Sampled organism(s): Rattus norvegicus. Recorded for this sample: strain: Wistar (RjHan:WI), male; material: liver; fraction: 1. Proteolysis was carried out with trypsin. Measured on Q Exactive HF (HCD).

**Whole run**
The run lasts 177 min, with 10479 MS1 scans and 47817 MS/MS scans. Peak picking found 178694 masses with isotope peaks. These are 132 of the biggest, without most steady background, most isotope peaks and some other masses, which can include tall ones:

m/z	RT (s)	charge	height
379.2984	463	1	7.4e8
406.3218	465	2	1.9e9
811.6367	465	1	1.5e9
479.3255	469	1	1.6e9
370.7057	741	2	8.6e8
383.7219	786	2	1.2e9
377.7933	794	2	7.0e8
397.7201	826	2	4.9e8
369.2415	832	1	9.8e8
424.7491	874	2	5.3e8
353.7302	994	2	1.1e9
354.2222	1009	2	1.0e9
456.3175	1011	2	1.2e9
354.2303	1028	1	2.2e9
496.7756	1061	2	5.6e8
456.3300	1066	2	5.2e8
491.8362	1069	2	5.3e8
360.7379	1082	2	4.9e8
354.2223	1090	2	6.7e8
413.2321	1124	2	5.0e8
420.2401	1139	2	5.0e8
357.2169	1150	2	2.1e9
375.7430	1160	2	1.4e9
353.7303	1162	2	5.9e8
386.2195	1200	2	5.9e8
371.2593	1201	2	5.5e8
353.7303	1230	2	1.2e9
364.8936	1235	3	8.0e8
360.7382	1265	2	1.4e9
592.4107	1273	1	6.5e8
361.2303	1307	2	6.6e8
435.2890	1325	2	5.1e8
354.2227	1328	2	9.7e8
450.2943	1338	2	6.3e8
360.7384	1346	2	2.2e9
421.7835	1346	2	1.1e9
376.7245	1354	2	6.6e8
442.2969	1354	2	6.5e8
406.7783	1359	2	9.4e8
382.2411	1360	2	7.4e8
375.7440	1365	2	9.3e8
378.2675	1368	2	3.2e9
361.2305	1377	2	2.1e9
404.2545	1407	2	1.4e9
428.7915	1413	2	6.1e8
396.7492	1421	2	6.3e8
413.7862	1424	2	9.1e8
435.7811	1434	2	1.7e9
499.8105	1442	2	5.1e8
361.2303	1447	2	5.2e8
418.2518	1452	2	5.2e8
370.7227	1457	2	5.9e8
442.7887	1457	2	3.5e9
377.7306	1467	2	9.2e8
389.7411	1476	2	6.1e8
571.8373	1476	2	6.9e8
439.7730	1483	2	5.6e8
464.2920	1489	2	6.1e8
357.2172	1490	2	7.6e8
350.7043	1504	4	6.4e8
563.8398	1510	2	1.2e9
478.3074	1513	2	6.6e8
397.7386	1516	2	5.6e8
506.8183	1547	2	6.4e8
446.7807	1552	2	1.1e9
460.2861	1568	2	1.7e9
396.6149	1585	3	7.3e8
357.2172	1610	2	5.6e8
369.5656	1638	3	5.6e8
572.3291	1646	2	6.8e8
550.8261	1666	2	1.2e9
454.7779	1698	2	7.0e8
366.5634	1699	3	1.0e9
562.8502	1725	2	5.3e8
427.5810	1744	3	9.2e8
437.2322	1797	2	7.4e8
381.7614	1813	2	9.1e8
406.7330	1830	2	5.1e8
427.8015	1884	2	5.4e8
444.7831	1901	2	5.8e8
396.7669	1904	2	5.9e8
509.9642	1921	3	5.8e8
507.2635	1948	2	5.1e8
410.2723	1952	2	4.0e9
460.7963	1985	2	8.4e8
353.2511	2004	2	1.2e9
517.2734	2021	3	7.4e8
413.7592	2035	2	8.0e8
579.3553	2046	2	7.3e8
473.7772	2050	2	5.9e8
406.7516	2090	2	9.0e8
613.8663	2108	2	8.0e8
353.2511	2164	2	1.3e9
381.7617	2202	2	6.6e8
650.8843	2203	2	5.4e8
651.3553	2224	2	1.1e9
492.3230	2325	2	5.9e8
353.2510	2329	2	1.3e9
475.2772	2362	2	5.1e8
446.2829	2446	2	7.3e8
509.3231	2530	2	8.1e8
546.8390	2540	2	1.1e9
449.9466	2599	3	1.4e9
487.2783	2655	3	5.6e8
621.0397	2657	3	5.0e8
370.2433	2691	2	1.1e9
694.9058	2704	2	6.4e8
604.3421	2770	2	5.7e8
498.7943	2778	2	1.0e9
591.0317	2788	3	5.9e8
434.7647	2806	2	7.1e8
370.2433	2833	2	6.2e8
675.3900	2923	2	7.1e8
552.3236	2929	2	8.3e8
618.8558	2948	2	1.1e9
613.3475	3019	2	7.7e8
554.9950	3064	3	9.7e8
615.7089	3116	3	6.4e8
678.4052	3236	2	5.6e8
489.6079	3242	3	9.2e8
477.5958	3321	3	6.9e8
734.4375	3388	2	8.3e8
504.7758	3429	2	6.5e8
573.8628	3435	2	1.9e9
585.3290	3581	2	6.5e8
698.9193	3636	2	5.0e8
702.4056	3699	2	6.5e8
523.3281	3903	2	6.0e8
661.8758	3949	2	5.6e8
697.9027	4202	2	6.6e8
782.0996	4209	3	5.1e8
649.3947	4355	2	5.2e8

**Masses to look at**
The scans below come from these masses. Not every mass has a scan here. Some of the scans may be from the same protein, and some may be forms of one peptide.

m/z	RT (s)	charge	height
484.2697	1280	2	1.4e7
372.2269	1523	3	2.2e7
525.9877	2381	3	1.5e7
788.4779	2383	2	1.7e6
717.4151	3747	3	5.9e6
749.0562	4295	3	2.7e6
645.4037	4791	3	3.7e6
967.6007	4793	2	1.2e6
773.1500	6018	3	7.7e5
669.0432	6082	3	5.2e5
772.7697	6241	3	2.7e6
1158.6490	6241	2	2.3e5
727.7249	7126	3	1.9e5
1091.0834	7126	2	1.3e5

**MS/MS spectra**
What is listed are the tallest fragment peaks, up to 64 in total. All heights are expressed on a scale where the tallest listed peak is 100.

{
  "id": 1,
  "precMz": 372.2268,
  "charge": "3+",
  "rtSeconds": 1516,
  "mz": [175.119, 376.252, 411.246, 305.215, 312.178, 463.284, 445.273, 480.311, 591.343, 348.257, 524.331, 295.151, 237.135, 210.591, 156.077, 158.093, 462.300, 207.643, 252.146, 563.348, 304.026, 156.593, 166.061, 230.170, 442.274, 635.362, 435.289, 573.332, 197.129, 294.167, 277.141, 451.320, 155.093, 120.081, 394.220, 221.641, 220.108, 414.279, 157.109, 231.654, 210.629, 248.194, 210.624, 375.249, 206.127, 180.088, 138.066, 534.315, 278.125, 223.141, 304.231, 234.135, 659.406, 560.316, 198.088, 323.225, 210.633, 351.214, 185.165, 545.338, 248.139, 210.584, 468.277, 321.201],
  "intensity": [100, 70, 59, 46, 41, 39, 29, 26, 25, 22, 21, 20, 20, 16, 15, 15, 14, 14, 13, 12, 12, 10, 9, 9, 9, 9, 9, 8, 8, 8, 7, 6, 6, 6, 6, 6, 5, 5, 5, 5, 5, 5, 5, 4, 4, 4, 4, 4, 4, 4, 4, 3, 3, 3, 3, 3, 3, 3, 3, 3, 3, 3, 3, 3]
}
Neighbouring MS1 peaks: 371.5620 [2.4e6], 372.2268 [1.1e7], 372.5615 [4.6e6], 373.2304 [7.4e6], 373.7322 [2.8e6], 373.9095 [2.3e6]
Peak annotations: 156.593 -> y2++ | 157.109 -> y1-H2O+ | 158.093 -> y1-NH3+ | 175.119 -> y1+ | 206.127 -> y3++ | 237.135 -> VH internal | 294.167 -> y2-H2O+ | 295.151 -> y2-NH3+ | 305.215 -> cleaved tag | 312.178 -> y2+ | 348.257 -> a1+ | 376.252 -> b1+ | 394.220 -> y3-NH3+ | 411.246 -> y3+ | 435.289 -> a2+ | 445.273 -> b2-H2O+ | 463.284 -> b2+ | 524.331 -> y4+ | 563.348 -> a3+ | 573.332 -> b3-H2O+ | 591.343 -> b3+ | 635.362 -> y5-NH3+
Possible sequences:
1. [+304.2071]-ASQIVHR 0.99

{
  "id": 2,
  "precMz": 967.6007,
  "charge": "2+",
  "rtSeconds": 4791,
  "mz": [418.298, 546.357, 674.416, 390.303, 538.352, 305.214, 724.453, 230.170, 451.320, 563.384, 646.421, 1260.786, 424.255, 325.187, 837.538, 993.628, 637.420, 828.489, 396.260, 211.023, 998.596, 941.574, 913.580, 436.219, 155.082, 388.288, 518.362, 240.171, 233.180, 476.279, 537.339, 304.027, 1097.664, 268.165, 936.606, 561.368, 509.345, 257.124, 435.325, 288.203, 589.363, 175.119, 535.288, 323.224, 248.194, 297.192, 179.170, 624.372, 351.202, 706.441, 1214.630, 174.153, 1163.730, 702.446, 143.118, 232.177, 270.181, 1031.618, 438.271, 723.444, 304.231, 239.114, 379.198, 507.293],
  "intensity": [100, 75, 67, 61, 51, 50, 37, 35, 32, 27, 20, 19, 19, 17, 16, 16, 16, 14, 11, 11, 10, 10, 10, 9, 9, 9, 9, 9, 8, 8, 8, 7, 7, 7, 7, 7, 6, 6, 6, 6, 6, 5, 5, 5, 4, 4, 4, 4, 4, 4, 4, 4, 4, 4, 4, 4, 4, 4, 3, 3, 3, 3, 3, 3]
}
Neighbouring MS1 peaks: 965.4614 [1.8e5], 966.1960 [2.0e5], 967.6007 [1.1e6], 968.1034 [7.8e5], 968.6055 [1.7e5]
Peak annotations: 155.082 -> PG internal | 257.124 -> QQ internal | 268.165 -> PGI internal | 270.181 -> IGV internal | 305.214 -> cleaved tag | 325.187 -> PGIG internal | 390.303 -> a1+ | 418.298 -> b1+ | 424.255 -> PGIGV internal | 451.320 -> y1+ | 518.362 -> a2+ | 537.339 -> PGIGVI internal | 538.352 -> y2+ | 546.357 -> b2+ | 637.420 -> y3+ | 646.421 -> a3+ | 674.416 -> b3+ | 706.441 -> y4-H2O+ | 724.453 -> y4+ | 828.489 -> b5+ | 837.538 -> y5+ | 913.580 -> a6+ | 936.606 -> y6+ | 941.574 -> b6+ | 993.628 -> y7+ | 998.596 -> b7+ | 1097.664 -> b8+ | 1163.730 -> y9+ | 1260.786 -> y10+
Possible sequences:
1. [+304.2071]-IQQPGIGVISVSK[+304.2071] 0.99

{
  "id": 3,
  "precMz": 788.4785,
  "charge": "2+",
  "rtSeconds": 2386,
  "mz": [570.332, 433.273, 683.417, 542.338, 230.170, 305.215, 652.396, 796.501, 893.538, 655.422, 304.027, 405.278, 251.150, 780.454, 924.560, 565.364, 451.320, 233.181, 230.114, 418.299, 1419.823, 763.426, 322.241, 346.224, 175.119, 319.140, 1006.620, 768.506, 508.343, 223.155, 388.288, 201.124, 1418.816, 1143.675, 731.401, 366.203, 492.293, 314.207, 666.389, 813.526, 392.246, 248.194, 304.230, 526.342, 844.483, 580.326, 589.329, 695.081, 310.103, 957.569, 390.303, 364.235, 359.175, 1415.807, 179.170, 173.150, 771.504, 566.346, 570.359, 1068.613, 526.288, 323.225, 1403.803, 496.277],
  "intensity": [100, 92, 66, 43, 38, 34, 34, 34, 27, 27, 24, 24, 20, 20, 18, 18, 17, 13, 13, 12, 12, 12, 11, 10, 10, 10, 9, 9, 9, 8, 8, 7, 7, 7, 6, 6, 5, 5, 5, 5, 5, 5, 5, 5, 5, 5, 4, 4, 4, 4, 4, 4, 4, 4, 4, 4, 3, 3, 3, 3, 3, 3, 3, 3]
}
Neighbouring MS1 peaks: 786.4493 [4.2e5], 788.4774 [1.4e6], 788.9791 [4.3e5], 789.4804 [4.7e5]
Peak annotations: 223.155 -> HL-CO internal | 251.150 -> HL internal | 305.215 -> cleaved tag | 364.235 -> HLL internal | 405.278 -> a1+ | 433.273 -> b1+ | 451.320 -> y1+ | 492.293 -> HLLQ internal | 508.343 -> y2+ | 542.338 -> a2+ | 565.364 -> y3+ | 570.332 -> b2+ | 652.396 -> y4+ | 655.422 -> a3+ | 666.389 -> b3-NH3+ | 683.417 -> b3+ | 763.426 -> y5-NH3+ | 768.506 -> a4+ | 780.454 -> y5+ | 796.501 -> b4+ | 893.538 -> y6+ | 924.560 -> b5+ | 1006.620 -> y7+ | 1068.613 -> b7+ | 1143.675 -> y8+
Possible sequences:
1. [+304.2071]-QHLLQSGGK[+304.2071] 0.99

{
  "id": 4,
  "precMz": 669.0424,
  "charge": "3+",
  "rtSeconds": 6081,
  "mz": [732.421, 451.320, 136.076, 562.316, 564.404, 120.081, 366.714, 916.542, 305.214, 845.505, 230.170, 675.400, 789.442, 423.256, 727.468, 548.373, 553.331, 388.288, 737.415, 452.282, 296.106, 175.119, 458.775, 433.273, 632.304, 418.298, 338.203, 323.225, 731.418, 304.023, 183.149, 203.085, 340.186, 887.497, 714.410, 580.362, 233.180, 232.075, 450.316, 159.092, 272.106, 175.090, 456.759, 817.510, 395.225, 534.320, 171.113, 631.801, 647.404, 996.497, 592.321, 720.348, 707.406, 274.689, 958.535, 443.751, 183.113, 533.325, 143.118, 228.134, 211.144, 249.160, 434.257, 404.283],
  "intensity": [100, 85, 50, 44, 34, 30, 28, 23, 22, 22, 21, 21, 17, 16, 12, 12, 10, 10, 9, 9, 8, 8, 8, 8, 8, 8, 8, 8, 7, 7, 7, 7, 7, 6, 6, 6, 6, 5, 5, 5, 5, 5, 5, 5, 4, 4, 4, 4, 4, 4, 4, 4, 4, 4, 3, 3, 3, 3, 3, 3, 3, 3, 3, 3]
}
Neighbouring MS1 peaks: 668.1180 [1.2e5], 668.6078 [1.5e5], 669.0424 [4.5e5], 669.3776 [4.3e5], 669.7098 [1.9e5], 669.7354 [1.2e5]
Peak annotations: 136.076 -> immonium Y | 143.118 -> IG-CO internal | 171.113 -> IG internal | 175.090 -> AM-CO internal | 203.085 -> AM internal | 232.075 -> AC[+57.0215] internal | 305.214 -> cleaved tag | 433.273 -> b2+ | 451.320 -> y1+ | 534.320 -> a3+ | 562.316 -> b3+ | 564.404 -> y2+ | 647.404 -> a4+ | 675.400 -> b4+ | 714.410 -> b5-H2O+ | 727.468 -> y3+ | 732.421 -> b5+ | 817.510 -> a6+ | 845.505 -> b6+ | 887.497 -> y4+ | 916.542 -> b7+ | 958.535 -> y5+
Possible sequences:
1. [+304.2071]-GAEIGLAMAC[+57.0215]YLK[+304.2071] 0.99

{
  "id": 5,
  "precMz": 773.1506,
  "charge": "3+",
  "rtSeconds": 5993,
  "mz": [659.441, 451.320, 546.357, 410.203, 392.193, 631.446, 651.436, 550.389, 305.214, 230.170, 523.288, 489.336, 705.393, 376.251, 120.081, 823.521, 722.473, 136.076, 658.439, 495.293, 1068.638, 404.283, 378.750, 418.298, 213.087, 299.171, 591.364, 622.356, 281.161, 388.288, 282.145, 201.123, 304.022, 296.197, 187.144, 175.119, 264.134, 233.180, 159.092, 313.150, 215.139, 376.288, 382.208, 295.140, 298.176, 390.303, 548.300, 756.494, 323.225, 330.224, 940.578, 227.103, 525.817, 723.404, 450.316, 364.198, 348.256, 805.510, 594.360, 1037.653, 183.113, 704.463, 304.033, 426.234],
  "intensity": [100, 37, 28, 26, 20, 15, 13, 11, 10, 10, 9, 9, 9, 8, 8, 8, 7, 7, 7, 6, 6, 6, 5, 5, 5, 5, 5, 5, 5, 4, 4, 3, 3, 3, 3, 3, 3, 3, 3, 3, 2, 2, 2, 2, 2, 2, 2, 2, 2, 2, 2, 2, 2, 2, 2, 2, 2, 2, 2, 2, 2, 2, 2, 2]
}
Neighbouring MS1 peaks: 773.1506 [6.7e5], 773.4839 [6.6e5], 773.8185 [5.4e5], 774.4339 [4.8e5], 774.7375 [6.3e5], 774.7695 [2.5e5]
Peak annotations: 183.113 -> VT-H2O internal | 187.144 -> TI-CO internal | 201.123 -> VT internal | 215.139 -> TI internal | 264.134 -> PPS-H2O internal | 282.145 -> PPS internal | 295.140 -> PSQ-H2O internal | 305.214 -> cleaved tag | 313.150 -> PSQ internal | 348.256 -> a1+ | 376.251 -> b1+ | 410.203 -> PPSQ internal | 426.234 -> PSQI internal | 451.320 -> y1+ | 489.336 -> b2+ | 523.288 -> PPSQI internal | 546.357 -> b3+ | 550.389 -> y2+ | 591.364 -> y14+++ | 622.356 -> PPSQIV internal | 631.446 -> a4+ | 651.436 -> y3+ | 659.441 -> b4+ | 704.463 -> y4-H2O+ | 722.473 -> y4+ | 756.494 -> b5+ | 805.510 -> y5-H2O+ | 823.521 -> y5+ | 940.578 -> b7+ | 1037.653 -> y7+ | 1068.638 -> b8+
Possible sequences:
1. [+304.2071]-AIGLPPSQIVTITATVK[+304.2071] 0.99

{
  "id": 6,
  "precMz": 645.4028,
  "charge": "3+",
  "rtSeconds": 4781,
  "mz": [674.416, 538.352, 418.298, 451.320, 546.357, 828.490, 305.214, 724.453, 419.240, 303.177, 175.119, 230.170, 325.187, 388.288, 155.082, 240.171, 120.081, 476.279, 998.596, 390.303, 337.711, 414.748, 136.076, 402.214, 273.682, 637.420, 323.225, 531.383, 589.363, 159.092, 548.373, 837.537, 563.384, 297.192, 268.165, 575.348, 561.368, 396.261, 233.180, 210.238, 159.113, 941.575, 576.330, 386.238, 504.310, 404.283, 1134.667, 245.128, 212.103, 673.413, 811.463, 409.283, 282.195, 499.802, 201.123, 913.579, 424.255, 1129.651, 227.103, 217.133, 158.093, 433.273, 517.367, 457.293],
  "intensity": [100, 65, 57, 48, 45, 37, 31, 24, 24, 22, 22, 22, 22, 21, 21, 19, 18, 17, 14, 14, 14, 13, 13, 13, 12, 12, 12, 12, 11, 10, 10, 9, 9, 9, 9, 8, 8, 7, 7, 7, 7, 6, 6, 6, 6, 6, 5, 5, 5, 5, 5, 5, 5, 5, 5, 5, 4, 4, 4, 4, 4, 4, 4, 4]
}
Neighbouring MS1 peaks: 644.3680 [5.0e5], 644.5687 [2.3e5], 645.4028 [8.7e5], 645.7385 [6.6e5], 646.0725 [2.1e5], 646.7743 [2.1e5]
The same neutral mass as scan 2, at another charge and at about the same time. The peaks in common include scan 2's b5+, b6+, b7+, y1+, y2+, y3+, y4+ and y5+.
Peak annotations: 155.082 -> PG internal | 201.123 -> IS internal | 268.165 -> PGI internal | 305.214 -> cleaved tag | 325.187 -> PGIG internal | 390.303 -> a1+ | 418.298 -> b1+ | 424.255 -> PGIGV internal | 451.320 -> y1+ | 538.352 -> y2+ | 546.357 -> b2+ | 637.420 -> y3+ | 674.416 -> b3+ | 724.453 -> y4+ | 811.463 -> b5-NH3+ | 828.490 -> b5+ | 837.537 -> y5+ | 913.579 -> a6+ | 941.575 -> b6+ | 998.596 -> b7+
Possible sequences:
1. [+304.2071]-IQQPGIGVISVSK[+304.2071] 0.99

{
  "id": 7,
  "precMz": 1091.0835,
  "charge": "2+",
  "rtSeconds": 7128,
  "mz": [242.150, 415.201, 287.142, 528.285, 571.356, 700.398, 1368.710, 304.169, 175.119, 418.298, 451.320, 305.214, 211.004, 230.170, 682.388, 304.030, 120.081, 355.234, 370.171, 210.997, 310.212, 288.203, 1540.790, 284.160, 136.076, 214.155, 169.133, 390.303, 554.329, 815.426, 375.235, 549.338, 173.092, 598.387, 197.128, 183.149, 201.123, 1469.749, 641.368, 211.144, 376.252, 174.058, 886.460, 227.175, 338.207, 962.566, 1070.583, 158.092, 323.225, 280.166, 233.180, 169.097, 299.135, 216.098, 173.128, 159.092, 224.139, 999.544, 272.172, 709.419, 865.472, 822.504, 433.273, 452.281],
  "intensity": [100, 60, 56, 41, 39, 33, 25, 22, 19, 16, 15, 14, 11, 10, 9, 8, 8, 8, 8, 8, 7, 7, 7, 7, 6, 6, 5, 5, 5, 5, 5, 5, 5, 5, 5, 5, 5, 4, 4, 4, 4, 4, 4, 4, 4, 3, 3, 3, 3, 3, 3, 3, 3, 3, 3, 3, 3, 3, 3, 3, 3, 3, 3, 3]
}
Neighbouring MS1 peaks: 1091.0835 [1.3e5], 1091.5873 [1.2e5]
Peak annotations: 158.092 -> y1-NH3+ | 169.133 -> PV-CO internal | 173.092 -> AT internal | 173.128 -> SI-CO internal | 174.058 -> b1+ | 175.119 -> y1+ | 197.128 -> PV internal | 201.123 -> SI internal | 214.155 -> LQ-CO internal | 227.175 -> LI internal | 242.150 -> LQ internal | 284.160 -> PVS internal | 287.142 -> b2+ | 288.203 -> y2+ | 299.135 -> PSN internal | 355.234 -> LQL internal | 370.171 -> PSNA internal | 375.235 -> y3+ | 415.201 -> b3+ | 528.285 -> b4+ | 554.329 -> y5-NH3+ | 571.356 -> y5+ | 641.368 -> b5+ | 682.388 -> y6-H2O+ | 700.398 -> y6+ | 815.426 -> y7+ | 886.460 -> y8+ | 999.544 -> y9+ | 1070.583 -> y10+ | 1368.710 -> y13+ | 1469.749 -> y14+ | 1540.790 -> y15+
Possible sequences:
1. [+42.0106]-MLQLIATPSNALADEPVSIR 0.99

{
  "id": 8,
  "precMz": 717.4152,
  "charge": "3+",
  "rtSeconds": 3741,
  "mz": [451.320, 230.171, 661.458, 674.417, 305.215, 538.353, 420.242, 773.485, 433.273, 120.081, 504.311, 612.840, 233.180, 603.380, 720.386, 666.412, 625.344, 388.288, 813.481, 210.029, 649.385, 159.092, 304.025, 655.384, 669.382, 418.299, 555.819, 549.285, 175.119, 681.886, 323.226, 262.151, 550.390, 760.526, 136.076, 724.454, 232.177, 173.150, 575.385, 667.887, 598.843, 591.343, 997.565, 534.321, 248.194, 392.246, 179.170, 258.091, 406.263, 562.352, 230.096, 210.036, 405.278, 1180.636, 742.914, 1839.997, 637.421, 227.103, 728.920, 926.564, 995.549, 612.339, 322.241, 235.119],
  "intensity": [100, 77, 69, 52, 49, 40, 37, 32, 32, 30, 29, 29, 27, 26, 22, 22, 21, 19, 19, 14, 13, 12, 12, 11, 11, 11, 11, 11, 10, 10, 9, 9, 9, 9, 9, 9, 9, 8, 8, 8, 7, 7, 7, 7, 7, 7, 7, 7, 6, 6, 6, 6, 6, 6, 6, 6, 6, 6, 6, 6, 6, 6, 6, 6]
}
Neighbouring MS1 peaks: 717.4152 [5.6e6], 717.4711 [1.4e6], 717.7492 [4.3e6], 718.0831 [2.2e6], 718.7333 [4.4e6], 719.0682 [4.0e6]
Peak annotations: 120.081 -> immonium F | 305.215 -> cleaved tag | 392.246 -> a1+ | 420.242 -> b1+ | 451.320 -> y1+ | 538.353 -> y2+ | 549.285 -> b2+ | 555.819 -> b4++ | 612.840 -> b5++ | 649.385 -> y3-NH3+ | 666.412 -> y3+ | 669.382 -> b6++ | 742.914 -> b7++ | 813.481 -> y4+ | 926.564 -> y5+
Possible sequences:
1. [+304.2071]-DEK[+304.2071]ENLFQSK[+304.2071] 0.99

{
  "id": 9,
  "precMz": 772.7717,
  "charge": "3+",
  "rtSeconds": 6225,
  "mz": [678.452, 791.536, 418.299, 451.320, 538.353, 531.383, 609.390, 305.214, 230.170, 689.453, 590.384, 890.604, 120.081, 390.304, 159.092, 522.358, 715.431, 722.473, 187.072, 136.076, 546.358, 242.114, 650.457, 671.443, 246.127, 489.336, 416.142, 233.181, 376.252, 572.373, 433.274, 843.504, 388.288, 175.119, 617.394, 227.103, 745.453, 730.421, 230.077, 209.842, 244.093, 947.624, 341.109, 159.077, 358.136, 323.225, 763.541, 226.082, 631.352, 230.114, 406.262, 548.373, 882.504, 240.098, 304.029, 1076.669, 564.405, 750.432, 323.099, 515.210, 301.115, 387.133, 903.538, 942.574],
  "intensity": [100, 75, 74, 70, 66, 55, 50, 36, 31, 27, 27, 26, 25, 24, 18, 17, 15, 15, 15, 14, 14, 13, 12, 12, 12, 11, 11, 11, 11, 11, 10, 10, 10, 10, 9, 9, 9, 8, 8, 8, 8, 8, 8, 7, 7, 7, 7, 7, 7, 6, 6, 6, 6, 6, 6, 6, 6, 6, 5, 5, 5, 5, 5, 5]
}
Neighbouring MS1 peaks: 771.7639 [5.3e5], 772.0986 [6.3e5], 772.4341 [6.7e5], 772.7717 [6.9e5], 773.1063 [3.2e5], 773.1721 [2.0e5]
Peak annotations: 120.081 -> immonium F | 159.077 -> AS internal | 187.072 -> GE internal | 226.082 -> EN-H2O internal | 230.077 -> ND internal | 244.093 -> EN internal | 301.115 -> GEN internal | 305.214 -> cleaved tag | 358.136 -> NDQ internal | 390.304 -> a1+ | 416.142 -> GEND internal | 418.299 -> b1+ | 451.320 -> y1+ | 531.383 -> b2+ | 538.353 -> y2+ | 609.390 -> y3+ | 650.457 -> a3+ | 678.452 -> b3+ | 722.473 -> y4+ | 763.541 -> a4+ | 791.536 -> b4+ | 882.504 -> y5+ | 890.604 -> b5+ | 947.624 -> b6+ | 1076.669 -> b7+
Possible sequences:
1. [+304.2071]-ILFIVGENDQC[+57.0215]LASK[+304.2071] picked at isotope +1 0.99

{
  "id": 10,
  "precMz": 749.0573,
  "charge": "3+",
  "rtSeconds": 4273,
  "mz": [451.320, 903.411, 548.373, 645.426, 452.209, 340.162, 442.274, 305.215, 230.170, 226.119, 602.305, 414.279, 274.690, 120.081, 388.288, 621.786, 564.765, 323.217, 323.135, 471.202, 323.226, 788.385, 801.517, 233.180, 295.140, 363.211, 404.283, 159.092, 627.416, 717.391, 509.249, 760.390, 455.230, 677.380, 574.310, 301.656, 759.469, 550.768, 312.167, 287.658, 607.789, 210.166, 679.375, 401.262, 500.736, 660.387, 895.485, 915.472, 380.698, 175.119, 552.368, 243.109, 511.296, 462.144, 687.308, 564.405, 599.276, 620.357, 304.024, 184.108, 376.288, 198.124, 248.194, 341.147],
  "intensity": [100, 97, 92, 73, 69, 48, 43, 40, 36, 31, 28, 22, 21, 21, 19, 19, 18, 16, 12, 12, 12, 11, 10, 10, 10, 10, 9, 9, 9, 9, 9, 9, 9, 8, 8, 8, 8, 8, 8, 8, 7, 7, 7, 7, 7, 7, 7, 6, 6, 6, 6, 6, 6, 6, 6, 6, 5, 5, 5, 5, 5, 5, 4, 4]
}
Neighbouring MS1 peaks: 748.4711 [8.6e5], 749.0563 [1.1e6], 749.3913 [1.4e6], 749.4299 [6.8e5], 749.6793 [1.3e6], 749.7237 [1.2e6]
Peak annotations: 159.092 -> immonium W | 198.124 -> PQ-CO internal | 226.119 -> PQ internal | 243.109 -> QN internal | 274.690 -> y2++ | 301.656 -> b2++ | 305.215 -> cleaved tag | 323.217 -> y3++ | 340.162 -> PQN internal | 341.147 -> DPQ internal | 414.279 -> a1+ | 442.274 -> b1+ | 451.320 -> y1+ | 452.209 -> b4++ | 462.144 -> C[+57.0215]WD internal | 471.202 -> PQNM internal | 500.736 -> b5++ | 548.373 -> y2+ | 564.765 -> b6++ | 574.310 -> a2+ | 602.305 -> b2+ | 621.786 -> b7++ | 627.416 -> y3-H2O+ | 645.426 -> y3+ | 687.308 -> b8++ | 759.469 -> y4+ | 760.390 -> a3+ | 788.385 -> b3+ | 903.411 -> b4+
Possible sequences:
1. [+304.2071]-HC[+57.0215]WDPQNMLNPPK[+304.2071] 0.99

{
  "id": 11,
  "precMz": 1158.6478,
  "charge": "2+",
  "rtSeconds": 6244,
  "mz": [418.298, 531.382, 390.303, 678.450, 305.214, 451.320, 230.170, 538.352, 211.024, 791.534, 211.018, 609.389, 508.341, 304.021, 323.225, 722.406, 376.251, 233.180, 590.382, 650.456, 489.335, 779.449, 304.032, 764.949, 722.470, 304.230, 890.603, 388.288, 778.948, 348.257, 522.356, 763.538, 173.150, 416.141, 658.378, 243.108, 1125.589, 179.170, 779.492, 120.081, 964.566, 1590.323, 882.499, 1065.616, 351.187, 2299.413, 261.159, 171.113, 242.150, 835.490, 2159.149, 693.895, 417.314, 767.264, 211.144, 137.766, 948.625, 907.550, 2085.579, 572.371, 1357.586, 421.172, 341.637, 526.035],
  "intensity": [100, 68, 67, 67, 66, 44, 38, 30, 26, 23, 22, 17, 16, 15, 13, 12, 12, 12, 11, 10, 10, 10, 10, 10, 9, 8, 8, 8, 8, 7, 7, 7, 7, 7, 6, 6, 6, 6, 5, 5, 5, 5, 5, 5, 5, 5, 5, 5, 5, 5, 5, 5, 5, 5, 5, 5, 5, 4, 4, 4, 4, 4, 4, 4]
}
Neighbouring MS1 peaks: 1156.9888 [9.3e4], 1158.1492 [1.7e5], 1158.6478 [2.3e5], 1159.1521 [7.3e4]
Peak annotations: 120.081 -> immonium F | 261.159 -> LF internal | 305.214 -> cleaved tag | 390.303 -> a1+ | 416.141 -> GEND internal | 418.298 -> b1+ | 451.320 -> y1+ | 531.382 -> b2+ | 538.352 -> y2+ | 609.389 -> y3+ | 650.456 -> a3+ | 678.450 -> b3+ | 722.470 -> y4+ | 763.538 -> a4+ | 791.534 -> b4+ | 882.499 -> y5+ | 890.603 -> b5+ | 1125.589 -> y7+
Possible sequences:
1. [+304.2071]-ILFIVGENDQC[+57.0215]LASK[+304.2071] picked at isotope +1 0.75
2. [+304.2071]-ILFIVGEN[+0.9840]DQC[+57.0215]LASK[+304.2071] 0.20
A deamidated peptide is hard to tell from a heavier isotope of the unmodified one.

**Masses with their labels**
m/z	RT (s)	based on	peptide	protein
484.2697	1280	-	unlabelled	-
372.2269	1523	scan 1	[+304.2071]-ASQIVHR	Acnat2
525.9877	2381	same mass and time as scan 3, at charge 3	[+304.2071]-QHLLQSGGK[+304.2071]	Acnat2
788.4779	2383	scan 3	[+304.2071]-QHLLQSGGK[+304.2071]	Acnat2
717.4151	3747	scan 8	[+304.2071]-DEK[+304.2071]ENLFQSK[+304.2071]	Acnat2
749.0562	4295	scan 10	[+304.2071]-HC[+57.0215]WDPQNMLNPPK[+304.2071]	Acnat2
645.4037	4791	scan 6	[+304.2071]-IQQPGIGVISVSK[+304.2071]	Acnat2
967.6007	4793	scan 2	[+304.2071]-IQQPGIGVISVSK[+304.2071]	Acnat2
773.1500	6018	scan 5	[+304.2071]-AIGLPPSQIVTITATVK[+304.2071]	Acnat2
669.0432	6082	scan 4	[+304.2071]-GAEIGLAMAC[+57.0215]YLK[+304.2071]	Acnat2
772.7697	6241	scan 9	[+304.2071]-ILFIVGENDQC[+57.0215]LASK[+304.2071] picked at isotope +1	Acnat2
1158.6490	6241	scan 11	[+304.2071]-ILFIVGENDQC[+57.0215]LASK[+304.2071] picked at isotope +1 (uncertain)	Acnat2
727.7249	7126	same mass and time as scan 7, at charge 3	[+42.0106]-MLQLIATPSNALADEPVSIR	Acnat2
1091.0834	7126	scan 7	[+42.0106]-MLQLIATPSNALADEPVSIR	Acnat2

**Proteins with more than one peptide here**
- Scans 1, 2, 3, 4, 5, 6, 7, 8, 9, 10 and 11: 9 peptides of Acyl-coenzyme A amino acid N-acyltransferase 2 (Acnat2, Q5FVR5). These scans cover residues 1-47, 123-129, 223-248, 296-308, 319-333 and 409-417 of its 418 residues.